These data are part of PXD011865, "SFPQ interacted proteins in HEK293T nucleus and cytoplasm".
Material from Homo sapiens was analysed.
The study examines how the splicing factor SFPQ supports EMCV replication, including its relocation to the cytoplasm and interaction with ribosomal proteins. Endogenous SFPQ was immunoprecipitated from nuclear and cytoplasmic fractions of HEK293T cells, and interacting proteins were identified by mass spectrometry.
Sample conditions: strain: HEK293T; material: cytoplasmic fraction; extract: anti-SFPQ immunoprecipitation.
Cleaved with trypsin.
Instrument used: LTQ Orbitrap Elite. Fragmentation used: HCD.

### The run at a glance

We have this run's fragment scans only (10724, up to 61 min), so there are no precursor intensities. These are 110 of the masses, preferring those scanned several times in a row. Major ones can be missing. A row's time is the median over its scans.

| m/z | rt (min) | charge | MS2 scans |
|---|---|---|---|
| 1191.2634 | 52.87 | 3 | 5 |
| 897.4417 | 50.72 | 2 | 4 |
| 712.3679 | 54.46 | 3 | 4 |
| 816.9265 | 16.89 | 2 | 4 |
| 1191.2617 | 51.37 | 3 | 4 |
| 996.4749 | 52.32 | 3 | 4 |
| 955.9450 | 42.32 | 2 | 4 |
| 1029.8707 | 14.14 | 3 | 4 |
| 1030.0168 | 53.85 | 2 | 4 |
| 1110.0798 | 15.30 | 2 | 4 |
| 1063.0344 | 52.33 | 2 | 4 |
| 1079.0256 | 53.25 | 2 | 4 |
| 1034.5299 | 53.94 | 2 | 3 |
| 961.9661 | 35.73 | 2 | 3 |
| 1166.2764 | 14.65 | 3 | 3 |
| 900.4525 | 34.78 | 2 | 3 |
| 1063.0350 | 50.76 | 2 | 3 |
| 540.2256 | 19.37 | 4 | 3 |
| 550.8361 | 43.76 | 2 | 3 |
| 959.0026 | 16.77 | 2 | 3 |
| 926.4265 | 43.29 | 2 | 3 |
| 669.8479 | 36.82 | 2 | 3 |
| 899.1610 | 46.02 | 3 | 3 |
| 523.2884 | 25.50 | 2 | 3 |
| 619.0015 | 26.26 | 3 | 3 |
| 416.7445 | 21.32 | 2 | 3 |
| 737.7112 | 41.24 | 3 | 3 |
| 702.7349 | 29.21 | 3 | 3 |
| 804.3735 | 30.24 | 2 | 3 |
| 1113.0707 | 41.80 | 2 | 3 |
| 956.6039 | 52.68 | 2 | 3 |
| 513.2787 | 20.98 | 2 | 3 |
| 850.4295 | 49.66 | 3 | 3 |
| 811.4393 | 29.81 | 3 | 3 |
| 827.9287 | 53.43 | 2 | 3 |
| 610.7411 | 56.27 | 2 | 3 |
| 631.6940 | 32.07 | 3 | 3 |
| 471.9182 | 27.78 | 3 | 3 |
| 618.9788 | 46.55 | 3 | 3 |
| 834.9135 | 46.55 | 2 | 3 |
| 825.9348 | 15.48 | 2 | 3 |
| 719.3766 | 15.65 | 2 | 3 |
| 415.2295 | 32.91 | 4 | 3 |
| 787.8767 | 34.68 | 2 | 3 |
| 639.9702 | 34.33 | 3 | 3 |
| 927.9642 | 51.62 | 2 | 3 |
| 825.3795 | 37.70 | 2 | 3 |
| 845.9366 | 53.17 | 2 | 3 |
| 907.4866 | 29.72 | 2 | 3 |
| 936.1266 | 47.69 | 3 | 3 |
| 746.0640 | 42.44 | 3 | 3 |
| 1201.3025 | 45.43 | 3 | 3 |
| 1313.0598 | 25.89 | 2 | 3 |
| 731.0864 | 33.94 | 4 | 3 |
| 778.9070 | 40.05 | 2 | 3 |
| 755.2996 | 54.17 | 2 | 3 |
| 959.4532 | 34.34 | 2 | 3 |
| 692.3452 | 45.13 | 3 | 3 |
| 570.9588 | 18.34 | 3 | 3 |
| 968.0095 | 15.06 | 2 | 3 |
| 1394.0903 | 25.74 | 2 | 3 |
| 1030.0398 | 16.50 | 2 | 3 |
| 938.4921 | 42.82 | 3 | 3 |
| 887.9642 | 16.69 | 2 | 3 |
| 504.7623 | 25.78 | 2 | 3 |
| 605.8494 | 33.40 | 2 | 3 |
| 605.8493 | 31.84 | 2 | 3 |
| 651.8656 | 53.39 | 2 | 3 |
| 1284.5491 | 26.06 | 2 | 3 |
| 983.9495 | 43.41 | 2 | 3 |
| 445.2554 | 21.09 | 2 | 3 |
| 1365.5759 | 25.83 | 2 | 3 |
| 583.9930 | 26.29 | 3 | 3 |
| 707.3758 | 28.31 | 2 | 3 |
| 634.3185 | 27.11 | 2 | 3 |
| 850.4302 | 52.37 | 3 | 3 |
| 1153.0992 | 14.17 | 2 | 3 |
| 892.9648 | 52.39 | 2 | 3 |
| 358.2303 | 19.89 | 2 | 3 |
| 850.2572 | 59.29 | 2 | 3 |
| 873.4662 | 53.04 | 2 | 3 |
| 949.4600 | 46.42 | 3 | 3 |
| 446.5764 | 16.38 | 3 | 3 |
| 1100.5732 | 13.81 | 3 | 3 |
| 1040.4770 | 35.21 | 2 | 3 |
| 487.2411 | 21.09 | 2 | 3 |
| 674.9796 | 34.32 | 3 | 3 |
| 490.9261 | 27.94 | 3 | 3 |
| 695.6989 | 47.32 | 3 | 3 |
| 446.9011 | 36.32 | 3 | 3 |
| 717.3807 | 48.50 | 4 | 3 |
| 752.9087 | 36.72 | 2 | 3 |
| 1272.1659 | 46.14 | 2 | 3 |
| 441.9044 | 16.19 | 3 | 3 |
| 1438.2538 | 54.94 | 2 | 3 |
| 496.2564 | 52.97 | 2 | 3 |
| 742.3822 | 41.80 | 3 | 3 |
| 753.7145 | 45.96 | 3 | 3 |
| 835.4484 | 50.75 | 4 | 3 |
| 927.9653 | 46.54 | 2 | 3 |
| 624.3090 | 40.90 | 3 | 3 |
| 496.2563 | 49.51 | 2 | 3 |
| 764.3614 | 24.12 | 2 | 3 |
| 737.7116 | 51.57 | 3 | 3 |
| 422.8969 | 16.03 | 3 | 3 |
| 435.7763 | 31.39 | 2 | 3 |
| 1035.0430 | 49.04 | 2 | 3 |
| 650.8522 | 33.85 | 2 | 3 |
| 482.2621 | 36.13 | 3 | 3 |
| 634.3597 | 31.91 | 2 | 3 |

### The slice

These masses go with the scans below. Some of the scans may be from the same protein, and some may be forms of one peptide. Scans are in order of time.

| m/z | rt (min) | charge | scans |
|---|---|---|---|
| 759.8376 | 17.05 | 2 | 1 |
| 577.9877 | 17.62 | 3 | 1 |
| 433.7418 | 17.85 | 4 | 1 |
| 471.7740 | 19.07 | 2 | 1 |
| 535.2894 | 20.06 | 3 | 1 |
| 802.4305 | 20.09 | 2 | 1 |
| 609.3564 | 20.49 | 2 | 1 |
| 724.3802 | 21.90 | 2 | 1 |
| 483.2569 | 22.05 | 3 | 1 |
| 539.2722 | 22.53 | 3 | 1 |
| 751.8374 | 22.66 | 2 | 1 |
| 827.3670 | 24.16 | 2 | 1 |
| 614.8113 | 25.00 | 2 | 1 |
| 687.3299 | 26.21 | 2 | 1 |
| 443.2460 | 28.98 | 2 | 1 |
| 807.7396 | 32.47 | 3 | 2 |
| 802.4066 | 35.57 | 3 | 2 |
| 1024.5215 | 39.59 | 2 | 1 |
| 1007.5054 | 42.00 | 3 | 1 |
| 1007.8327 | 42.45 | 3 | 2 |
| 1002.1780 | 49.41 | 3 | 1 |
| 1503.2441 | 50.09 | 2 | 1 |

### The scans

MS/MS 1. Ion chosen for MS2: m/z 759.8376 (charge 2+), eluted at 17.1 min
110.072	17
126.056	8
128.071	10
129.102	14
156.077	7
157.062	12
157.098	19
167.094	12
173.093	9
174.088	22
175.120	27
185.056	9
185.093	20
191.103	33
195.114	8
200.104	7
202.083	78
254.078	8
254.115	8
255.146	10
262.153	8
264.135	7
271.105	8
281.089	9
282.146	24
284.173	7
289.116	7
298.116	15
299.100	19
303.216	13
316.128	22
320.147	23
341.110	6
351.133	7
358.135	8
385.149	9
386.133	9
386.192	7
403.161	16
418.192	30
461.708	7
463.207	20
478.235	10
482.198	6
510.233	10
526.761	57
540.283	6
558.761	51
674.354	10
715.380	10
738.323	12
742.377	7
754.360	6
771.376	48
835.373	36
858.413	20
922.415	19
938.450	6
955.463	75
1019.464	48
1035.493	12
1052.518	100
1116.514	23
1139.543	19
Proposed peptide: NSNSPPSPSSM[Oxidation]NQR
Confidence: 0.99
Alternative assignments: -
Explained peaks: 175.12 -> y1; 738.32 -> y6; 835.37 -> y7; 418.19 -> y7^2; 922.42 -> y8; 461.71 -> y8^2; 1019.46 -> y9; 510.23 -> y9^2; 1116.51 -> y10; 558.76 -> y10^2; 202.08 -> b2; 316.13 -> b3; 403.16 -> b4; 771.38 -> y7-CH4SO; 386.19 -> y7-CH4SO^2; 858.41 -> y8-CH4SO; 955.46 -> y9-CH4SO; 478.24 -> y9-CH4SO^2; 1052.52 -> y10-CH4SO; 526.76 -> y10-CH4SO^2; 1139.54 -> y11-CH4SO; 185.06 -> b2-NH3; 298.12 -> b3-H2O; 299.10 -> b3-NH3; 385.15 -> b4-H2O; 386.13 -> b4-NH3; 482.20 -> b5-H2O; 174.09 -> a2; 264.14 -> int(SPP-H2O); 271.11 -> int(SNS-H2O); 282.15 -> int(SPP); 289.12 -> int(SNS)

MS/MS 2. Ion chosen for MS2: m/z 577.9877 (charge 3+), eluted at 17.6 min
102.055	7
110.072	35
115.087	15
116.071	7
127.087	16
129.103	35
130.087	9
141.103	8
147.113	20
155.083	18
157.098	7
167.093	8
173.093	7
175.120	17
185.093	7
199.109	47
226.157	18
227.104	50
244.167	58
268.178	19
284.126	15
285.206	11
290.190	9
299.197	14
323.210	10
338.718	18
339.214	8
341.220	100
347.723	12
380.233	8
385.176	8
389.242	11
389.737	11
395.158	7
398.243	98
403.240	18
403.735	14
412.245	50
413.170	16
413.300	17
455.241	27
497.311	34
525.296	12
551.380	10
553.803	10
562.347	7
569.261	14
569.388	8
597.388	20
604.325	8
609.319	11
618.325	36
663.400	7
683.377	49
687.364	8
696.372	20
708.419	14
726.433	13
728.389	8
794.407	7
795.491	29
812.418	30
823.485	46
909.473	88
Proposed peptide: KRKPSPEPEGEVGPPK
Confidence: 0.99
Alternative assignments: -
Explained peaks: 147.11 -> y1; 244.17 -> y2; 341.22 -> y3; 398.24 -> y4; 497.31 -> y5; 683.38 -> y7; 812.42 -> y8; 909.47 -> y9; 455.24 -> y9^2; 285.21 -> b2; 413.30 -> b3; 597.39 -> b5; 299.20 -> b5^2; 347.72 -> b6^2; 823.49 -> b7; 412.25 -> b7^2; 525.30 -> b9^2; 553.80 -> b10^2; 618.33 -> b11^2; 696.37 -> b13^2; 129.10 -> y1-H2O; 130.09 -> y1-NH3; 226.16 -> y2-H2O; 323.21 -> y3-H2O; 380.23 -> y4-H2O; 794.41 -> y8-H2O; 268.18 -> b2-NH3; 290.19 -> b5-H2O^2; 338.72 -> b6-H2O^2; 403.24 -> b7-H2O^2; 403.74 -> b7-NH3^2; 687.36 -> b13-H2O^2; 569.39 -> a5; 795.49 -> a7; 127.09 -> int(GP-CO); 155.08 -> int(GP); 157.10 -> int(VG); 185.09 -> int(PS); 199.11 -> int(PE-CO); 227.10 -> int(PE); 284.13 -> int(PEG); 413.17 -> int(EPEG); 569.26 -> int(PEGEVG); 102.06 -> Imm-E

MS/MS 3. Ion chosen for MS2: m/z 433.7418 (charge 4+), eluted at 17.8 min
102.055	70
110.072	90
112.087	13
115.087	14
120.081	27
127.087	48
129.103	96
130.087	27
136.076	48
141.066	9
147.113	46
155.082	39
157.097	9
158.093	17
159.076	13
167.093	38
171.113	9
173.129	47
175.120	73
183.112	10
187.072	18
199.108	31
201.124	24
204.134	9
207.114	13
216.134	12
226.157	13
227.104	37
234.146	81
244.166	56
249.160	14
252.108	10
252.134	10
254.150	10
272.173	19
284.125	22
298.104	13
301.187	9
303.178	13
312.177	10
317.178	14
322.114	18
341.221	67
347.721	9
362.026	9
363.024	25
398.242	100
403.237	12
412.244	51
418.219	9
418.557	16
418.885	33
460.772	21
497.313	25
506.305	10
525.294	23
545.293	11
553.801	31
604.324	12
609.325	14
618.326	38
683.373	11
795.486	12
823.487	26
The same neutral mass as scan 2, in a different charge state and at about the same time. The peaks in common include that scan's b10^2, b11^2, y1, y2, y3, y4, y5 and y7.
Proposed peptide: KRKPSPEPEGEVGPPK
Confidence: 0.99
Alternative assignments: -
Explained peaks: 147.11 -> y1; 244.17 -> y2; 341.22 -> y3; 171.11 -> y3^2; 398.24 -> y4; 497.31 -> y5; 249.16 -> y5^2; 683.37 -> y7; 347.72 -> b6^2; 823.49 -> b7; 412.24 -> b7^2; 460.77 -> b8^2; 525.29 -> b9^2; 553.80 -> b10^2; 618.33 -> b11^2; 129.10 -> y1-H2O; 130.09 -> y1-NH3; 226.16 -> y2-H2O; 609.33 -> y6-NH3; 403.24 -> b7-H2O^2; 545.29 -> b10-NH3^2; 795.49 -> a7; 252.13 -> int(GPP); 254.15 -> int(VGP); 284.13 -> int(PEG); 102.06 -> Imm-E; 112.09 -> Imm-R-NH3

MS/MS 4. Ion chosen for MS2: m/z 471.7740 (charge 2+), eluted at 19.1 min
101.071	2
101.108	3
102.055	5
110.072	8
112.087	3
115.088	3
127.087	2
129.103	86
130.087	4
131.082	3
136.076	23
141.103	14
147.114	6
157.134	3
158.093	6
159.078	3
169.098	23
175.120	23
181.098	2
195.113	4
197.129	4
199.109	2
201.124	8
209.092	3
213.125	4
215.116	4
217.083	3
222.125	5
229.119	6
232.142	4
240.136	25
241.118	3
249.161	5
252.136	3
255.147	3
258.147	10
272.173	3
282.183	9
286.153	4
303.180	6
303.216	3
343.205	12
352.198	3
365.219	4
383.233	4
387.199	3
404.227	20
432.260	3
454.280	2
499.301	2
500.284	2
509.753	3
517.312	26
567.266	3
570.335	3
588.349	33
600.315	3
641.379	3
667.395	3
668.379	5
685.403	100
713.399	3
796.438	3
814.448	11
Proposed peptide: KEPALTAGR
Confidence: 0.99
Alternative assignments: -
Explained peaks: 175.12 -> y1; 232.14 -> y2; 303.18 -> y3; 404.23 -> y4; 517.31 -> y5; 588.35 -> y6; 685.40 -> y7; 343.21 -> y7^2; 814.45 -> y8; 258.15 -> b2; 158.09 -> y1-NH3; 215.12 -> y2-NH3; 286.15 -> y3-NH3; 387.20 -> y4-NH3; 499.30 -> y5-H2O; 500.28 -> y5-NH3; 570.34 -> y6-H2O; 667.40 -> y7-H2O; 668.38 -> y7-NH3; 796.44 -> y8-H2O; 240.14 -> b2-H2O; 241.12 -> b2-NH3; 101.11 -> a1; 141.10 -> int(PA-CO); 169.10 -> int(PA); 282.18 -> int(PAL); 383.23 -> int(PALT); 102.06 -> Imm-E; 112.09 -> Imm-R-NH3

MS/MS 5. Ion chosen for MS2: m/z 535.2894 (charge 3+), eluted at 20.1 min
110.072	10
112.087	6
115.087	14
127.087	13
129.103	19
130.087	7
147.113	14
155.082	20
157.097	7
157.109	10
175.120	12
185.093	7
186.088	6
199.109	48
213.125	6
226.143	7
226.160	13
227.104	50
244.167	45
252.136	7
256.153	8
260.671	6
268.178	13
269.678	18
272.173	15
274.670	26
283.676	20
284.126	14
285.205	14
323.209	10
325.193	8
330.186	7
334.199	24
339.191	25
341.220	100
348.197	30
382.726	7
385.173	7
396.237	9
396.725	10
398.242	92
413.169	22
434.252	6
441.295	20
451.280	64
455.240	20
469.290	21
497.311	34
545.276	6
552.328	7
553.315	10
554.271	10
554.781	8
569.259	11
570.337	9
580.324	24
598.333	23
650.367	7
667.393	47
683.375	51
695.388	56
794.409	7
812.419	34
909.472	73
Relative to scan 3, the neutral mass is about 128.09 Da lighter. Recurring here: scan 3's y1, y2, y3, y4, y5 and y7. Shifted by that mass, divided by the ion's charge: scan 3's b6^2 to 283.68 (b5^2 here), b7 to 695.39 (b6 here), b7^2 to 348.20 (b6^2 here), b8^2 to 396.73 (b7^2 here).
Proposed peptide: RKPSPEPEGEVGPPK
Confidence: 0.99
Alternative assignments: -
Explained peaks: 147.11 -> y1; 244.17 -> y2; 341.22 -> y3; 398.24 -> y4; 497.31 -> y5; 683.38 -> y7; 812.42 -> y8; 909.47 -> y9; 455.24 -> y9^2; 285.21 -> b2; 469.29 -> b4; 283.68 -> b5^2; 695.39 -> b6; 348.20 -> b6^2; 396.73 -> b7^2; 129.10 -> y1-H2O; 130.09 -> y1-NH3; 323.21 -> y3-H2O; 794.41 -> y8-H2O; 268.18 -> b2-NH3; 451.28 -> b4-H2O; 226.14 -> b4-H2O^2; 274.67 -> b5-H2O^2; 339.19 -> b6-H2O^2; 545.28 -> b10-H2O^2; 441.30 -> a4; 667.39 -> a6; 127.09 -> int(GP-CO); 155.08 -> int(GP); 157.10 -> int(VG); 185.09 -> int(PS); 199.11 -> int(PE-CO); 227.10 -> int(PE); 252.14 -> int(GPP); 284.13 -> int(PEG); 413.17 -> int(EPEG); 569.26 -> int(PEGEVG); 112.09 -> Imm-R-NH3

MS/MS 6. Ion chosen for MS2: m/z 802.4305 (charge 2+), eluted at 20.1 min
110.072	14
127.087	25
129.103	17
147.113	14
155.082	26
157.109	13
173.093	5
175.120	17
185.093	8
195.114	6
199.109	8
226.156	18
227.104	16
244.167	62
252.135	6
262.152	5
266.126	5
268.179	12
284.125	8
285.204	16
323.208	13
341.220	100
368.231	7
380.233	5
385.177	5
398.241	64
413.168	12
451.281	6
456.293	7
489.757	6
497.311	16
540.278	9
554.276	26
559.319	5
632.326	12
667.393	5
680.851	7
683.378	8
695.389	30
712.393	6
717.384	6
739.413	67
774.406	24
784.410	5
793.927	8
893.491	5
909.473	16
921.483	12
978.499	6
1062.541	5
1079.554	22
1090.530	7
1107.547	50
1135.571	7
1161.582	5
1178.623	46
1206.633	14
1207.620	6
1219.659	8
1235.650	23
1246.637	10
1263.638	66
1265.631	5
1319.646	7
Same neutral mass as scan 5, in a different charge state and at about the same time. Recurring here: that scan's b6, y1, y2, y3, y4, y5, y7 and y9.
Proposed peptide: RKPSPEPEGEVGPPK
Confidence: 0.99
Alternative assignments: -
Explained peaks: 147.11 -> y1; 244.17 -> y2; 341.22 -> y3; 398.24 -> y4; 497.31 -> y5; 683.38 -> y7; 909.47 -> y9; 1135.57 -> y11; 1319.65 -> y13; 285.20 -> b2; 695.39 -> b6; 921.48 -> b8; 978.50 -> b9; 489.76 -> b9^2; 1107.55 -> b10; 554.28 -> b10^2; 1263.64 -> b12; 632.33 -> b12^2; 680.85 -> b13^2; 129.10 -> y1-H2O; 226.16 -> y2-H2O; 323.21 -> y3-H2O; 380.23 -> y4-H2O; 268.18 -> b2-NH3; 451.28 -> b4-H2O; 1090.53 -> b10-NH3; 667.39 -> a6; 893.49 -> a8; 1079.55 -> a10; 1235.65 -> a12; 127.09 -> int(GP-CO); 155.08 -> int(GP); 185.09 -> int(PS); 195.11 -> int(PP); 199.11 -> int(PE-CO); 227.10 -> int(PE); 252.14 -> int(GPP); 284.13 -> int(PEG); 413.17 -> int(EPEG)

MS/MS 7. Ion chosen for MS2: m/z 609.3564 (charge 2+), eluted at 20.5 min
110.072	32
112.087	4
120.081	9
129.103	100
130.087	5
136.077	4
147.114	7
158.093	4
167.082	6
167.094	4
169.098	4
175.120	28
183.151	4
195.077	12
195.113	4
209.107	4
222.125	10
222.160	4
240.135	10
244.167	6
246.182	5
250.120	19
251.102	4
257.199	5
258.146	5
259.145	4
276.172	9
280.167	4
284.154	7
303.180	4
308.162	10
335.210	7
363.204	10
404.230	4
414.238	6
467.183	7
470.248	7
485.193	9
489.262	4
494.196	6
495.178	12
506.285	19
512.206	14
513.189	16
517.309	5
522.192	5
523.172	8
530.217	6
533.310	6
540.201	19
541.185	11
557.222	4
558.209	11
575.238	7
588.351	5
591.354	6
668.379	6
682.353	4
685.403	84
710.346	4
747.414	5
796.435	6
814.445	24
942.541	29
Against scan 4, the neutral mass is about 275.16 Da heavier. Shared peaks include scan 4's y1, y3, y4, y5, y6, y7 and y8. Shifted by that mass: that scan's b2 to 533.31 (b4 here).
Proposed peptide: FKKEPALTAGR
Confidence: 0.99
Alternative assignments: -
Explained peaks: 175.12 -> y1; 303.18 -> y3; 404.23 -> y4; 517.31 -> y5; 588.35 -> y6; 685.40 -> y7; 814.45 -> y8; 942.54 -> y9; 276.17 -> b2; 533.31 -> b4; 158.09 -> y1-NH3; 668.38 -> y7-NH3; 796.44 -> y8-H2O; 259.15 -> b2-NH3; 112.09 -> Imm-R-NH3; 120.08 -> Imm-F

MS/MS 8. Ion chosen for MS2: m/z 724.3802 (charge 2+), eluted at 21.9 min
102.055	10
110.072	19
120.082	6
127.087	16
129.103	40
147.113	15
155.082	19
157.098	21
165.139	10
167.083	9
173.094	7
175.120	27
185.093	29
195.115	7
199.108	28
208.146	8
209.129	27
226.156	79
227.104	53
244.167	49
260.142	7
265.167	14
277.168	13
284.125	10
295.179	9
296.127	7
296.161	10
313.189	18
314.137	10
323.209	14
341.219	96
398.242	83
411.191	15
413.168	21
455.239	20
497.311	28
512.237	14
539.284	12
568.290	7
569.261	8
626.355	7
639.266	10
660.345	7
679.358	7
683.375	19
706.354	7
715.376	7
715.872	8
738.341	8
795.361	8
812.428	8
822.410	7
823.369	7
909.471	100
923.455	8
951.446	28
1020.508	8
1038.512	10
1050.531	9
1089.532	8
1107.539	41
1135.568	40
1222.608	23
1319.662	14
Compared with scan 5, this peptide measures about 156.10 Da lighter. Recurring here: that scan's y1, y2, y3, y4, y5, y7, y9 and y9^2. Moved by the same mass: that scan's b4 to 313.19 (b3 here), b6 to 539.28 (b5 here).
Proposed peptide: KPSPEPEGEVGPPK
Confidence: 0.99
Alternative assignments: -
Explained peaks: 147.11 -> y1; 244.17 -> y2; 341.22 -> y3; 398.24 -> y4; 497.31 -> y5; 626.36 -> y6; 683.38 -> y7; 909.47 -> y9; 455.24 -> y9^2; 1038.51 -> y10; 1135.57 -> y11; 568.29 -> y11^2; 1222.61 -> y12; 1319.66 -> y13; 226.16 -> b2; 313.19 -> b3; 539.28 -> b5; 822.41 -> b8; 951.45 -> b9; 1107.54 -> b11; 129.10 -> y1-H2O; 323.21 -> y3-H2O; 1020.51 -> y10-H2O; 208.15 -> b2-H2O; 209.13 -> b2-NH3; 295.18 -> b3-H2O; 296.16 -> b3-NH3; 1089.53 -> b11-H2O; 923.46 -> a9; 715.38 -> precursor-H2O^2; 715.87 -> precursor-NH3^2; 127.09 -> int(GP-CO); 155.08 -> int(GP); 157.10 -> int(VG); 167.08 -> int(PS-H2O); 185.09 -> int(PS); 195.12 -> int(PP); 199.11 -> int(PE-CO); 227.10 -> int(PE); 284.13 -> int(PEG); 296.13 -> int(SPE-H2O); 314.14 -> int(SPE); 411.19 -> int(PSPE); 413.17 -> int(EPEG); 512.24 -> int(PEGEV); 569.26 -> int(PEGEVG); 639.27 -> int(PEPEGE); 102.06 -> Imm-E

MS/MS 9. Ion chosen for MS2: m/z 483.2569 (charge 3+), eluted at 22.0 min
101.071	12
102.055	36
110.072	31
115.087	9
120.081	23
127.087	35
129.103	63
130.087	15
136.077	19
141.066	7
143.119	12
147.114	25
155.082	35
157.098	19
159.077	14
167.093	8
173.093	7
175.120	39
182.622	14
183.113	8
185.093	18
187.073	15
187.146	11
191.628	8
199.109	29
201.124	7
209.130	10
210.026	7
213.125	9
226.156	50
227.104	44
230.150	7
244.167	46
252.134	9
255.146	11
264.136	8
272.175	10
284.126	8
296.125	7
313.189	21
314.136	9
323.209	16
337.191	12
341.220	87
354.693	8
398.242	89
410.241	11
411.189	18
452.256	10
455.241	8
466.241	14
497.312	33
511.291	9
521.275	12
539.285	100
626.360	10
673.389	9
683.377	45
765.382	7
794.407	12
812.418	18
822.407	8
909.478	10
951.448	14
Same neutral mass as scan 8, at another charge and at about the same time. Recurring here: scan 8's y2, y3, y4, y5, y6, y7, y9 and y9^2.
Proposed peptide: KPSPEPEGEVGPPK
Confidence: 0.99
Alternative assignments: -
Explained peaks: 147.11 -> y1; 244.17 -> y2; 341.22 -> y3; 398.24 -> y4; 497.31 -> y5; 626.36 -> y6; 683.38 -> y7; 812.42 -> y8; 909.48 -> y9; 455.24 -> y9^2; 226.16 -> b2; 313.19 -> b3; 157.10 -> b3^2; 410.24 -> b4; 539.29 -> b5; 765.38 -> b7; 822.41 -> b8; 951.45 -> b9; 129.10 -> y1-H2O; 130.09 -> y1-NH3; 323.21 -> y3-H2O; 794.41 -> y8-H2O; 209.13 -> b2-NH3; 521.28 -> b5-H2O; 511.29 -> a5; 127.09 -> int(GP-CO); 155.08 -> int(GP); 159.08 -> int(EG-CO); 185.09 -> int(PS); 187.07 -> int(EG); 199.11 -> int(PE-CO); 227.10 -> int(PE); 252.13 -> int(GPP); 284.13 -> int(PEG); 296.13 -> int(SPE-H2O); 314.14 -> int(SPE); 411.19 -> int(PSPE); 102.06 -> Imm-E

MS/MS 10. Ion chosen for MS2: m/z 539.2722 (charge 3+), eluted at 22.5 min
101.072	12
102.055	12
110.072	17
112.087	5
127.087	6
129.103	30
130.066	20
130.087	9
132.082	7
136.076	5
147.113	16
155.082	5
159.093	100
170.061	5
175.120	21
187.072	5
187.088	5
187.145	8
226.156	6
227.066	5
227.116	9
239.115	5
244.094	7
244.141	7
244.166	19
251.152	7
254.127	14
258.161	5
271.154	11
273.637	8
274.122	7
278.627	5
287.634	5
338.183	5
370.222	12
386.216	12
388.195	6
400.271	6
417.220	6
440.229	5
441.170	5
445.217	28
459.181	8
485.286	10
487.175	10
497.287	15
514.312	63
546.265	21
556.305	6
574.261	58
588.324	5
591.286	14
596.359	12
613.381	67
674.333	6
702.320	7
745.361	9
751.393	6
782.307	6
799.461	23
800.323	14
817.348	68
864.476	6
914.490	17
Proposed peptide: SRGSGEQDWVNRPK
Confidence: 0.99
Alternative assignments: -
Explained peaks: 147.11 -> y1; 244.17 -> y2; 400.27 -> y3; 514.31 -> y4; 613.38 -> y5; 799.46 -> y6; 914.49 -> y7; 244.14 -> b2; 388.20 -> b4; 445.22 -> b5; 574.26 -> b6; 287.63 -> b6^2; 702.32 -> b7; 817.35 -> b8; 129.10 -> y1-H2O; 130.09 -> y1-NH3; 226.16 -> y2-H2O; 497.29 -> y4-NH3; 596.36 -> y5-NH3; 227.12 -> b2-NH3; 278.63 -> b6-H2O^2; 800.32 -> b8-NH3; 417.22 -> a5; 546.27 -> a6; 187.07 -> int(GE); 244.09 -> int(QD); 271.15 -> int(NR); 370.22 -> int(VNR); 556.31 -> int(WVNR); 101.07 -> Imm-Q; 102.06 -> Imm-E; 112.09 -> Imm-R-NH3; 159.09 -> Imm-W

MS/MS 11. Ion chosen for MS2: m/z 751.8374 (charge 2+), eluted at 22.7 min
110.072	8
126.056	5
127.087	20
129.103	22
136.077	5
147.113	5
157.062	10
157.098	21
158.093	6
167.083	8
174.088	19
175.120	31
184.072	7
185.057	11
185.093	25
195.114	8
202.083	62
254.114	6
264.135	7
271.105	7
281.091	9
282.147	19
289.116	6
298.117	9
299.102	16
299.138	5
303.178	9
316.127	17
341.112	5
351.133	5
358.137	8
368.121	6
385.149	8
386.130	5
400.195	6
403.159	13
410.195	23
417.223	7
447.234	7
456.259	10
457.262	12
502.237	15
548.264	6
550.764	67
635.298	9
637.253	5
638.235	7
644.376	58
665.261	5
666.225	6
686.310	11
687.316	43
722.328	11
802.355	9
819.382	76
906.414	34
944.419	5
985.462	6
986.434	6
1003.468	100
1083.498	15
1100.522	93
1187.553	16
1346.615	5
Compared with scan 1, this peptide measures about 16.00 Da lighter. The peaks in common include scan 1's b2, b3, b4 and y1. Shifted by that mass, divided by the ion's charge: that scan's y6 to 722.33, y7 to 819.38, y7^2 to 410.20, y8 to 906.41, y9 to 1003.47.
Proposed peptide: NSNSPPSPSSMNQR
Confidence: 0.99
Alternative assignments: -
Explained peaks: 175.12 -> y1; 303.18 -> y2; 417.22 -> y3; 548.26 -> y4; 635.30 -> y5; 722.33 -> y6; 819.38 -> y7; 410.20 -> y7^2; 906.41 -> y8; 1003.47 -> y9; 502.24 -> y9^2; 1100.52 -> y10; 550.76 -> y10^2; 1187.55 -> y11; 202.08 -> b2; 316.13 -> b3; 403.16 -> b4; 158.09 -> y1-NH3; 400.20 -> y3-NH3; 802.36 -> y7-NH3; 985.46 -> y9-H2O; 986.43 -> y9-NH3; 1083.50 -> y10-NH3; 686.31 -> y13-NH3^2; 184.07 -> b2-H2O; 185.06 -> b2-NH3; 298.12 -> b3-H2O; 299.10 -> b3-NH3; 385.15 -> b4-H2O; 386.13 -> b4-NH3; 174.09 -> a2; 157.10 -> int(SP-CO); 167.08 -> int(SP-H2O); 185.09 -> int(SP); 195.11 -> int(PP); 264.14 -> int(SPP-H2O); 271.11 -> int(SNS-H2O); 282.15 -> int(SPP); 289.12 -> int(SNS); 299.14 -> int(NSP)

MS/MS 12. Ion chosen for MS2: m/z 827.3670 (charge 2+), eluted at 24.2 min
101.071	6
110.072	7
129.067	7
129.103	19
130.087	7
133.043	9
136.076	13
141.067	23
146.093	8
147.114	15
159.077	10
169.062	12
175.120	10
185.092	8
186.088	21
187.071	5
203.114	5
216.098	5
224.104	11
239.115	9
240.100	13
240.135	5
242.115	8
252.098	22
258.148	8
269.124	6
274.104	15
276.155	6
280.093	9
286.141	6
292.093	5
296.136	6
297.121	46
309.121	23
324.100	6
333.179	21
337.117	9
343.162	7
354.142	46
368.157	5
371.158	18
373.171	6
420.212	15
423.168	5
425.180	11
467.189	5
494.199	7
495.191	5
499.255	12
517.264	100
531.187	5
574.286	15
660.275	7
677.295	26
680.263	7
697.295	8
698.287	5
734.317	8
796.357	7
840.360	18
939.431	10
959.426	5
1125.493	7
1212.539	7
Proposed peptide: QQGASGE[Carbamidomethyl]VYC[Carbamidomethyl]PSGEK
Confidence: 0.30
Alternative assignments: other (confidence 0.70)
Explained peaks: 147.11 -> y1; 276.16 -> y2; 333.18 -> y3; 420.21 -> y4; 517.26 -> y5; 677.30 -> y6; 840.36 -> y7; 939.43 -> y8; 1125.49 -> y9; 129.10 -> y1-H2O; 130.09 -> y1-NH3; 258.15 -> y2-H2O; 499.26 -> y5-H2O; 660.28 -> y6-NH3; 239.12 -> b2-H2O; 240.10 -> b2-NH3; 296.14 -> b3-H2O; 297.12 -> b3-NH3; 368.16 -> b4-NH3; 697.30 -> b7-H2O; 796.36 -> b8-H2O; 959.43 -> b9-H2O; 101.07 -> a1; 129.07 -> int(GA); 141.07 -> int(AS-H2O); 159.08 -> int(AS); 169.06 -> int(GE-H2O); 185.09 -> int(PS); 186.09 -> int(QG); 187.07 -> int(GE); 216.10 -> int(GAS); 224.10 -> int(PSG-H2O); 242.12 -> int(PSG); 274.10 -> int(SGE); 286.14 -> int(E[Carbamidomethyl]V); 324.10 -> int(YC[Carbamidomethyl]); 343.16 -> int(GE[Carbamidomethyl]V); 371.16 -> int(PSGE); 133.04 -> Imm-C(cam); 136.08 -> Imm-Y

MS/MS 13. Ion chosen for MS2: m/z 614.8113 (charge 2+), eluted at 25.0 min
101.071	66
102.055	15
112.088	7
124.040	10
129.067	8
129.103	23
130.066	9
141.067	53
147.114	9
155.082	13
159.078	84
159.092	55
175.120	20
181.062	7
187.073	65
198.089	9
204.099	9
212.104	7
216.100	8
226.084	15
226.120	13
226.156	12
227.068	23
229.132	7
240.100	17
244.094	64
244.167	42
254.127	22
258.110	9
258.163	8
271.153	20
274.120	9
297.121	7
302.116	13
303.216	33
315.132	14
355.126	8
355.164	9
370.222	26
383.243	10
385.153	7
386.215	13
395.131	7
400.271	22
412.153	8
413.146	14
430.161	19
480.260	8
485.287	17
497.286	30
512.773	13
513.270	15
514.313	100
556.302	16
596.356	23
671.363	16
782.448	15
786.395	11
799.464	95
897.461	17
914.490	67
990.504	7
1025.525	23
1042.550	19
Against scan 10, this peptide measures about 387.19 Da lighter. The peaks in common include that scan's y1, y2, y3, y4, y6 and y7. Moved by the same mass: scan 10's b6 to 187.07 (b2 here), b7 to 315.13 (b3 here), b8 to 430.16 (b4 here).
Proposed peptide: GEQDWVNRPK
Confidence: 0.99
Alternative assignments: -
Explained peaks: 147.11 -> y1; 244.17 -> y2; 400.27 -> y3; 514.31 -> y4; 799.46 -> y6; 914.49 -> y7; 1042.55 -> y8; 187.07 -> b2; 315.13 -> b3; 430.16 -> b4; 129.10 -> y1-H2O; 226.16 -> y2-H2O; 383.24 -> y3-NH3; 497.29 -> y4-NH3; 596.36 -> y5-NH3; 897.46 -> y7-NH3; 1025.53 -> y8-NH3; 512.77 -> y8-H2O^2; 513.27 -> y8-NH3^2; 297.12 -> b3-H2O; 412.15 -> b4-H2O; 159.08 -> a2; 216.10 -> int(QD-CO); 240.10 -> int(EQ-H2O); 244.09 -> int(QD); 258.11 -> int(EQ); 271.15 -> int(NR); 274.12 -> int(DW-CO); 302.12 -> int(DW); 370.22 -> int(VNR); 556.30 -> int(WVNR); 101.07 -> Imm-Q; 102.06 -> Imm-E; 112.09 -> Imm-R-NH3; 159.09 -> Imm-W

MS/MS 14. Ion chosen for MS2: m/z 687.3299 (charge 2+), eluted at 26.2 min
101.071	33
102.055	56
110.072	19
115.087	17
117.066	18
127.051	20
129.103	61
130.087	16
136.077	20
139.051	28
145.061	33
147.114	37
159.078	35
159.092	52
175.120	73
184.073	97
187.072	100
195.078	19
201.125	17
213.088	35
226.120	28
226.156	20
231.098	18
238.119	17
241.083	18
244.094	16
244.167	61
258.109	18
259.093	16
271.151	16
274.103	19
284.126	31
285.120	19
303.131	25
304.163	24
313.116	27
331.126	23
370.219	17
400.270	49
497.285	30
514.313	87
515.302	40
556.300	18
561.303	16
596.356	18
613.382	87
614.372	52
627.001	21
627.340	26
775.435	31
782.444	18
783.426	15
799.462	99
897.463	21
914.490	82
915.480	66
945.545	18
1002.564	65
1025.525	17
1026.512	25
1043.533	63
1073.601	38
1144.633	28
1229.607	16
Against scan 13, this peptide measures about 145.04 Da heavier. Recurring here: scan 13's y1, y2, y3, y4, y6 and y7.
Proposed peptide: GSGEQ[Deamidated]DWVNRPK
Confidence: 0.98
Alternative assignments: -
Explained peaks: 147.11 -> y1; 244.17 -> y2; 400.27 -> y3; 514.31 -> y4; 613.38 -> y5; 799.46 -> y6; 914.49 -> y7; 1043.53 -> y8; 1229.61 -> y10; 145.06 -> b2; 331.13 -> b4; 129.10 -> y1-H2O; 130.09 -> y1-NH3; 226.16 -> y2-H2O; 497.29 -> y4-NH3; 596.36 -> y5-NH3; 897.46 -> y7-NH3; 1025.53 -> y8-H2O; 1026.51 -> y8-NH3; 127.05 -> b2-H2O; 184.07 -> b3-H2O; 313.12 -> b4-H2O; 117.07 -> a2; 303.13 -> a4; 159.08 -> int(GE-CO); 187.07 -> int(GE); 231.10 -> int(EQ[Deamidated]-CO); 241.08 -> int(EQ[Deamidated]-H2O); 259.09 -> int(EQ[Deamidated]); 271.15 -> int(NR); 274.10 -> int(SGE); 370.22 -> int(VNR); 556.30 -> int(WVNR); 102.06 -> Imm-E; 159.09 -> Imm-W

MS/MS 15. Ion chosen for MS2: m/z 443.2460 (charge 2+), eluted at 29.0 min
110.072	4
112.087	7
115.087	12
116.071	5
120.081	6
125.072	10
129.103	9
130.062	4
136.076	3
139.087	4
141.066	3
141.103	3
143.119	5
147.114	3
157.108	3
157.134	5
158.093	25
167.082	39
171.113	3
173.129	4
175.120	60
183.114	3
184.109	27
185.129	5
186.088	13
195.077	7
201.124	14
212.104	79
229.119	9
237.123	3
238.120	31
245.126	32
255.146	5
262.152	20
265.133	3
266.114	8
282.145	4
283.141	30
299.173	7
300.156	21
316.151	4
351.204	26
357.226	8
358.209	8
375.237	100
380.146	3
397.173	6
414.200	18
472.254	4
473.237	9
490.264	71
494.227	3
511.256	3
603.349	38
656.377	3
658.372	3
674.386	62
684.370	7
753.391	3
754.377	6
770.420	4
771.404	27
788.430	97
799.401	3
Proposed peptide: NIAPN[Deamidated]ISR
Confidence: 0.70
Alternative assignments: N[Deamidated]IAPNISR (confidence 0.05); PNDIATVR (confidence 0.05); other (confidence 0.20)
Explained peaks (first sequence): 175.12 -> y1; 262.15 -> y2; 375.24 -> y3; 490.26 -> y4; 299.17 -> b3; 511.26 -> b5; 157.11 -> y1-H2O; 158.09 -> y1-NH3; 245.13 -> y2-NH3; 357.23 -> y3-H2O; 358.21 -> y3-NH3; 472.25 -> y4-H2O; 473.24 -> y4-NH3; 237.12 -> y4-NH3^2; 282.15 -> b3-NH3; 494.23 -> b5-NH3; 316.15 -> int(N[Deamidated]IS); 112.09 -> Imm-R-NH3

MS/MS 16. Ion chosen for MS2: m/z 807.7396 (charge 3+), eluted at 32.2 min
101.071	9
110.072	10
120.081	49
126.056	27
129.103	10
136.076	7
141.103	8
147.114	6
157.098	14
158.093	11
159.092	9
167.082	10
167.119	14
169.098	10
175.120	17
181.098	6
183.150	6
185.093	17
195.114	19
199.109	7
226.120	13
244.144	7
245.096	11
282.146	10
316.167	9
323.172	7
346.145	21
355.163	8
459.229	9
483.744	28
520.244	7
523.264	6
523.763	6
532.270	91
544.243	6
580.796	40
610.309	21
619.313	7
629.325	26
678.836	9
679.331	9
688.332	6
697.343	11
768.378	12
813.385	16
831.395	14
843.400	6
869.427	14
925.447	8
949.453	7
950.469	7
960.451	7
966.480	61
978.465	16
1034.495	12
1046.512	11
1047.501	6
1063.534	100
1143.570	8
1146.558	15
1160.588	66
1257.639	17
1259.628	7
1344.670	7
Proposed peptide: IPM[Oxidation]TPTSSFVSPPPPTASPHSNR
Confidence: 0.99
Alternative assignments: -
Explained peaks: 175.12 -> y1; 610.31 -> y5; 697.34 -> y6; 768.38 -> y7; 869.43 -> y8; 966.48 -> y9; 483.74 -> y9^2; 1063.53 -> y10; 532.27 -> y10^2; 1160.59 -> y11; 580.80 -> y11^2; 1257.64 -> y12; 629.33 -> y12^2; 1344.67 -> y13; 459.23 -> b4; 831.40 -> b8; 978.47 -> b9; 158.09 -> y1-NH3; 679.33 -> y6-H2O; 949.45 -> y9-NH3; 1046.51 -> y10-NH3; 523.26 -> y10-H2O^2; 1143.57 -> y11-NH3; 813.39 -> b8-H2O; 960.45 -> b9-H2O; 1146.56 -> b11-H2O; 183.15 -> a2; 950.47 -> a9; 157.10 -> int(SP-CO); 167.08 -> int(SP-H2O); 167.12 -> int(PP-CO); 181.10 -> int(TP-H2O); 185.09 -> int(SP); 195.11 -> int(PP); 199.11 -> int(TP); 245.10 -> int(PM[Oxidation]); 282.15 -> int(SPP); 346.15 -> int(PM[Oxidation]T); 520.24 -> int(PTSSF); 544.24 -> int(PM[Oxidation]TPT); 619.31 -> int(PTSSFV); 110.07 -> Imm-H; 120.08 -> Imm-F; 523.76 -> y10-H2O^2 iso1

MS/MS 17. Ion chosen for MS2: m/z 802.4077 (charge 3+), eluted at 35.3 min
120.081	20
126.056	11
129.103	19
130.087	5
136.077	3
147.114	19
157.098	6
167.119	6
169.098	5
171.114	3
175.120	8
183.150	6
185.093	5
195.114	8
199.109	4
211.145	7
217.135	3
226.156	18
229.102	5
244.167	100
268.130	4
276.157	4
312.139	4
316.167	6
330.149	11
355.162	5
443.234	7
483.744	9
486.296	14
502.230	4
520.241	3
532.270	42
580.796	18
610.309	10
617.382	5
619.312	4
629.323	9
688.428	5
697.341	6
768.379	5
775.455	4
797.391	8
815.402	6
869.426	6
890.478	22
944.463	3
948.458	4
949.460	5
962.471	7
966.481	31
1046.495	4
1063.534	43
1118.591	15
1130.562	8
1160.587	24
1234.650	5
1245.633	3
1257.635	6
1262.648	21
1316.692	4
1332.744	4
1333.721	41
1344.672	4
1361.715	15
Relative to scan 16, the neutral mass is about 16.00 Da lighter. Recurring here: scan 16's y9^2, y10, y10^2, y11, y11^2, y12, y12^2 and y13. Shifted by that mass: scan 16's b4 to 443.23, b8 to 815.40, b9 to 962.47.
Proposed peptide: IPMTPTSSFVSPPPPTASPHSNR
Confidence: 0.99
Alternative assignments: -
Explained peaks: 175.12 -> y1; 610.31 -> y5; 697.34 -> y6; 768.38 -> y7; 869.43 -> y8; 966.48 -> y9; 483.74 -> y9^2; 1063.53 -> y10; 532.27 -> y10^2; 1160.59 -> y11; 580.80 -> y11^2; 1257.64 -> y12; 629.32 -> y12^2; 1344.67 -> y13; 211.15 -> b2; 443.23 -> b4; 815.40 -> b8; 962.47 -> b9; 1245.63 -> b12; 949.46 -> y9-NH3; 797.39 -> b8-H2O; 944.46 -> b9-H2O; 1130.56 -> b11-H2O; 183.15 -> a2; 157.10 -> int(SP-CO); 167.12 -> int(PP-CO); 171.11 -> int(TP-CO); 185.09 -> int(SP); 195.11 -> int(PP); 199.11 -> int(TP); 229.10 -> int(PM); 312.14 -> int(PMT-H2O); 330.15 -> int(PMT); 520.24 -> int(PTSSF); 619.31 -> int(PTSSFV); 120.08 -> Imm-F

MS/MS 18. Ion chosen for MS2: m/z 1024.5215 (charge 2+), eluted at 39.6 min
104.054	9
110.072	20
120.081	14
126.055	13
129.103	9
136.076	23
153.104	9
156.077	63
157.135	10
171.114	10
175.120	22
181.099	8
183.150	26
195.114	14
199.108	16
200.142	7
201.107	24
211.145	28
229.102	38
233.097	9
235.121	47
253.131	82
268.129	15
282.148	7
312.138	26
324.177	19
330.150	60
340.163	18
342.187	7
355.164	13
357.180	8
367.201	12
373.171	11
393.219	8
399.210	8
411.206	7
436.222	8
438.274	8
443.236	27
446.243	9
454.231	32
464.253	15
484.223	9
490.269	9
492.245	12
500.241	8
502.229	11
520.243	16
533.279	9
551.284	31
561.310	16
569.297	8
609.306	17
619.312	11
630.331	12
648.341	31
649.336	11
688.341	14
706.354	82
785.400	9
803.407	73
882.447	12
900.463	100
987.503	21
Relative to scan 17, this peptide measures about 357.17 Da lighter. Recurring here: scan 17's b2 and b4. Shifted by that mass: scan 17's y5 to 253.13 (y2 here), y6 to 340.16 (y3 here), y7 to 411.21 (y4 here), y9 to 609.31 (y6 here), y10 to 706.35 (y7 here).
Proposed peptide: IPMTPTSSFVSPPPPTASPH
Confidence: 0.99
Alternative assignments: -
Explained peaks: 156.08 -> y1; 253.13 -> y2; 340.16 -> y3; 411.21 -> y4; 609.31 -> y6; 706.35 -> y7; 803.41 -> y8; 900.46 -> y9; 987.50 -> y10; 211.15 -> b2; 342.19 -> b3; 443.24 -> b4; 235.12 -> y2-H2O; 688.34 -> y7-H2O; 785.40 -> y8-H2O; 882.45 -> y9-H2O; 324.18 -> b3-H2O; 183.15 -> a2; 171.11 -> int(TP-CO); 181.10 -> int(TP-H2O); 195.11 -> int(PP); 199.11 -> int(TP); 201.11 -> int(PM-CO); 229.10 -> int(PM); 233.10 -> int(MT); 282.15 -> int(SPP); 312.14 -> int(PMT-H2O); 330.15 -> int(PMT); 357.18 -> int(PTAS); 367.20 -> int(PPTA); 373.17 -> int(PTSS); 454.23 -> int(PPTAS); 464.25 -> int(PPPTA); 490.27 -> int(PPPPT); 520.24 -> int(PTSSF); 551.28 -> int(PPPTAS); 561.31 -> int(PPPPTA); 619.31 -> int(PTSSFV); 104.05 -> Imm-M; 110.07 -> Imm-H; 120.08 -> Imm-F

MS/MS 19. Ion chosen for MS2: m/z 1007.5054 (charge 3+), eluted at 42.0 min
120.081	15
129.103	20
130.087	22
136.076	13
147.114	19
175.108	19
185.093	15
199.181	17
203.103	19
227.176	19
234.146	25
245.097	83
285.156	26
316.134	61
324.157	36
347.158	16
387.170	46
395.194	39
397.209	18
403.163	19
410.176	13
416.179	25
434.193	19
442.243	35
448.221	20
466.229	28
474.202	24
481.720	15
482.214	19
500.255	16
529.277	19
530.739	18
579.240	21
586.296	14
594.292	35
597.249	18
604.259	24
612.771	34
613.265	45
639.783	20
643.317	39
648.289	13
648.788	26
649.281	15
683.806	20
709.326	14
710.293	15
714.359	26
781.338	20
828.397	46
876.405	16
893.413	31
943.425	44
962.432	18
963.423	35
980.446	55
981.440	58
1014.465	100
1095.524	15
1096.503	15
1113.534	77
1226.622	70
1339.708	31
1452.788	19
Proposed peptide: TTPPEAAQNGQSPM[Oxidation]AALILVADNAGGSHASK
Confidence: 0.99
Alternative assignments: -
Explained peaks: 147.11 -> y1; 234.15 -> y2; 442.24 -> y4; 529.28 -> y5; 586.30 -> y6; 643.32 -> y7; 714.36 -> y8; 828.40 -> y9; 943.43 -> y10; 1014.47 -> y11; 1113.53 -> y12; 1226.62 -> y13; 1339.71 -> y14; 1452.79 -> y15; 203.10 -> b2; 397.21 -> b4; 1095.52 -> b11; 129.10 -> y1-H2O; 130.09 -> y1-NH3; 1096.50 -> y12-NH3; 185.09 -> b2-H2O; 893.41 -> b9-NH3; 175.11 -> a2; 316.13 -> int(PM[Oxidation]A); 324.16 -> int(PPE); 387.17 -> int(PM[Oxidation]AA); 395.19 -> int(PPEA); 466.23 -> int(PPEAA); 500.26 -> int(PM[Oxidation]AAL); 594.29 -> int(PPEAAQ)

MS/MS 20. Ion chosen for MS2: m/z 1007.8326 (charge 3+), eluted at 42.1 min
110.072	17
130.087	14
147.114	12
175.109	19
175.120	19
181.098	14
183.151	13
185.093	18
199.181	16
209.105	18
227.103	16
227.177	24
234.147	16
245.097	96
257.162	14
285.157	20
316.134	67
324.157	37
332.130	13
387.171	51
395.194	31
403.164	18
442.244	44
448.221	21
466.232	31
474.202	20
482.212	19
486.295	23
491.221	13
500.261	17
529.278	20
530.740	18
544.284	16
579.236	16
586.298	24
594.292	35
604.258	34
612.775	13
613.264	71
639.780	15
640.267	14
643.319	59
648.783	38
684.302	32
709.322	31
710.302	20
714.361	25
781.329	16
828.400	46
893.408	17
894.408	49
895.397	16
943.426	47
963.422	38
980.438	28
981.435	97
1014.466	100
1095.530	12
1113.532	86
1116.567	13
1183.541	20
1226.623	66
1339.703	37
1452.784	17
Against scan 19, this peptide measures about 0.98 Da heavier. The peaks in common include scan 19's y8, y9, y10, y11, y12, y13, y14 and y15.
Proposed peptide: TTPPEAAQN[Deamidated]GQSPM[Oxidation]AALILVADNAGGSHASK
Confidence: 0.70
Alternative assignments: TTPPEAAQNGQSPM[Oxidation]AALILVADNAGGSHASK as its M+1 isotope (confidence 0.05); other (confidence 0.25)
The extra dalton could be deamidation or an isotope peak.
Explained peaks (first sequence): 147.11 -> y1; 234.15 -> y2; 442.24 -> y4; 529.28 -> y5; 586.30 -> y6; 643.32 -> y7; 714.36 -> y8; 828.40 -> y9; 943.43 -> y10; 1014.47 -> y11; 1113.53 -> y12; 1226.62 -> y13; 1339.70 -> y14; 1452.78 -> y15; 1183.54 -> b12; 130.09 -> y1-NH3; 1095.53 -> y12-H2O; 185.09 -> b2-H2O; 893.41 -> b9-H2O; 175.11 -> a2; 316.13 -> int(PM[Oxidation]A); 324.16 -> int(PPE); 332.13 -> int(SPM[Oxidation]); 387.17 -> int(PM[Oxidation]AA); 395.19 -> int(PPEA); 403.16 -> int(SPM[Oxidation]A); 466.23 -> int(PPEAA); 500.26 -> int(PM[Oxidation]AAL); 594.29 -> int(PPEAAQ); 110.07 -> Imm-H

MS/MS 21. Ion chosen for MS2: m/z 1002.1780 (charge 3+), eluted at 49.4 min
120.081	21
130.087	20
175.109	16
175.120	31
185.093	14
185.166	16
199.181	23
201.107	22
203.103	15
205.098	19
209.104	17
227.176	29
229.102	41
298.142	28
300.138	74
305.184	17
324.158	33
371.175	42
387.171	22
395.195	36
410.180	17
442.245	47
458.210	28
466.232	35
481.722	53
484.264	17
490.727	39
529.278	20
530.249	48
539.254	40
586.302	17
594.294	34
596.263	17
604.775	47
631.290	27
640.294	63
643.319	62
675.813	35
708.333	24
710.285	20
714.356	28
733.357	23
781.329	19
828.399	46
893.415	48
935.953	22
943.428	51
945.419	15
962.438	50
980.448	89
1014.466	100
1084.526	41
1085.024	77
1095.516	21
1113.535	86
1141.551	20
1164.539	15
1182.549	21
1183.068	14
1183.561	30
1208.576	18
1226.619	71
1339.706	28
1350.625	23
Relative to scan 19, the neutral mass is about 15.98 Da lighter. The peaks in common include that scan's y7, y8, y9, y10, y11, y12, y13 and y14.
Proposed peptide: TTPPEAAQNGQSPMAALILVADNAGGSHASK
Confidence: 0.90
Alternative assignments: -
Explained peaks: 305.18 -> y3; 442.25 -> y4; 529.28 -> y5; 586.30 -> y6; 643.32 -> y7; 714.36 -> y8; 828.40 -> y9; 943.43 -> y10; 1014.47 -> y11; 1113.54 -> y12; 1226.62 -> y13; 1339.71 -> y14; 203.10 -> b2; 1095.52 -> b11; 1182.55 -> b12; 130.09 -> y1-NH3; 185.09 -> b2-H2O; 893.42 -> b9-NH3; 1164.54 -> b12-H2O; 175.11 -> a2; 298.14 -> int(PEA); 300.14 -> int(PMA); 324.16 -> int(PPE); 371.18 -> int(PMAA); 387.17 -> int(SPMA); 395.20 -> int(PPEA); 466.23 -> int(PPEAA); 484.26 -> int(PMAAL); 594.29 -> int(PPEAAQ); 1183.56 -> b12 iso1

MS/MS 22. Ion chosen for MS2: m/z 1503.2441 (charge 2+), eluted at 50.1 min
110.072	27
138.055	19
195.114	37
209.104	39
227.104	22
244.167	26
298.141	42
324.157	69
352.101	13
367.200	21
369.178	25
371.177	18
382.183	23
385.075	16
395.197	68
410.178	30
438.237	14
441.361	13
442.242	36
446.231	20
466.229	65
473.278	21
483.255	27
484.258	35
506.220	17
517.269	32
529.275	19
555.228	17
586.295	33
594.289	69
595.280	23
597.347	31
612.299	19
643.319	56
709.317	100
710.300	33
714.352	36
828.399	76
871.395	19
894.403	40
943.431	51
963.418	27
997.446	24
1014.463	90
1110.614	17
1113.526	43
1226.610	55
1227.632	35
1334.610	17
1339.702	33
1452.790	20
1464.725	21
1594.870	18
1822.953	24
Relative to scan 21, the neutral mass is about 0.96 Da heavier. The peaks in common include that scan's y7, y8, y9, y10, y11, y12, y13 and y14.
Proposed peptide: TTPPEAAQN[Deamidated]GQSPMAALILVADNAGGSHASK
Confidence: 0.75
Alternative assignments: TTPPEAAQNGQ[Deamidated]SPMAALILVADNAGGSHASK (confidence 0.05); TTPPEAAQ[Deamidated]NGQSPMAALILVADNAGGSHASK (confidence 0.05)
Explained peaks (first sequence): 442.24 -> y4; 529.28 -> y5; 586.30 -> y6; 643.32 -> y7; 714.35 -> y8; 828.40 -> y9; 943.43 -> y10; 1014.46 -> y11; 1113.53 -> y12; 1226.61 -> y13; 1339.70 -> y14; 1452.79 -> y15; 1594.87 -> y17; 1822.95 -> y19; 997.45 -> y11-NH3; 298.14 -> int(PEA); 324.16 -> int(PPE); 369.18 -> int(PEAA); 371.18 -> int(PMAA); 395.20 -> int(PPEA); 466.23 -> int(PPEAA); 484.26 -> int(PMAAL); 594.29 -> int(PPEAAQ); 597.35 -> int(PMAALI); 110.07 -> Imm-H

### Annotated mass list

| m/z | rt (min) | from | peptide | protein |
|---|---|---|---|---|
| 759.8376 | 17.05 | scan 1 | NSNSPPSPSSM[Oxidation]NQR | IRF2BP2 |
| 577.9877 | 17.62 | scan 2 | KRKPSPEPEGEVGPPK | IRF2BP2 |
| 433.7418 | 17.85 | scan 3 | KRKPSPEPEGEVGPPK | IRF2BP2 |
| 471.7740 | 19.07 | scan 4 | KEPALTAGR | IRF2BP2 |
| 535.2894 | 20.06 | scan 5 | RKPSPEPEGEVGPPK | IRF2BP2 |
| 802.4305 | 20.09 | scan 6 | RKPSPEPEGEVGPPK | IRF2BP2 |
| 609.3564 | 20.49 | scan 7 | FKKEPALTAGR | IRF2BP2 |
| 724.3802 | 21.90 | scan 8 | KPSPEPEGEVGPPK | IRF2BP2 |
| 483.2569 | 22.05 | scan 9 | KPSPEPEGEVGPPK | IRF2BP2 |
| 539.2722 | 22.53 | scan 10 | SRGSGEQDWVNRPK | IRF2BP2 |
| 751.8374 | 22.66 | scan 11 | NSNSPPSPSSMNQR | IRF2BP2 |
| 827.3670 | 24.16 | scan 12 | QQGASGE[Carbamidomethyl]VYC[Carbamidomethyl]PSGEK (only a guess) | IRF2BP2, if the peptide is right |
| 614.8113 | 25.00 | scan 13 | GEQDWVNRPK | IRF2BP2 |
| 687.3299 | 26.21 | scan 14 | GSGEQ[Deamidated]DWVNRPK | IRF2BP2 |
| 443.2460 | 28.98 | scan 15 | NIAPN[Deamidated]ISR (uncertain) | SRRT, if the peptide is right |
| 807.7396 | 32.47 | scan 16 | IPM[Oxidation]TPTSSFVSPPPPTASPHSNR | IRF2BP2 |
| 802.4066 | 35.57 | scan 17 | IPMTPTSSFVSPPPPTASPHSNR | IRF2BP2 |
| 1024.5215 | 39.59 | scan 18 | IPMTPTSSFVSPPPPTASPH | IRF2BP2 |
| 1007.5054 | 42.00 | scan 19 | TTPPEAAQNGQSPM[Oxidation]AALILVADNAGGSHASK | IRF2BP2 |
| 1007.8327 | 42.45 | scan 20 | TTPPEAAQN[Deamidated]GQSPM[Oxidation]AALILVADNAGGSHASK (uncertain) | IRF2BP2, if the peptide is right |
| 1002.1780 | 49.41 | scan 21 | TTPPEAAQNGQSPMAALILVADNAGGSHASK | IRF2BP2 |
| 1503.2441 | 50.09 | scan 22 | TTPPEAAQN[Deamidated]GQSPMAALILVADNAGGSHASK (uncertain) | IRF2BP2 |

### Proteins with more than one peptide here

- Scans 1, 2, 3, 4, 5, 6, 7, 8, 9, 10, 11, 13, 14, 16, 17, 18, 19, 21 and 22: 12 peptides of Interferon regulatory factor 2-binding protein 2 (IRF2BP2, Q7Z5L9). These scans cover residues 290-303, 325-335, 356-371, 389-442 and 454-467 of its 587 residues. Scans 12 and 20 may belong here too.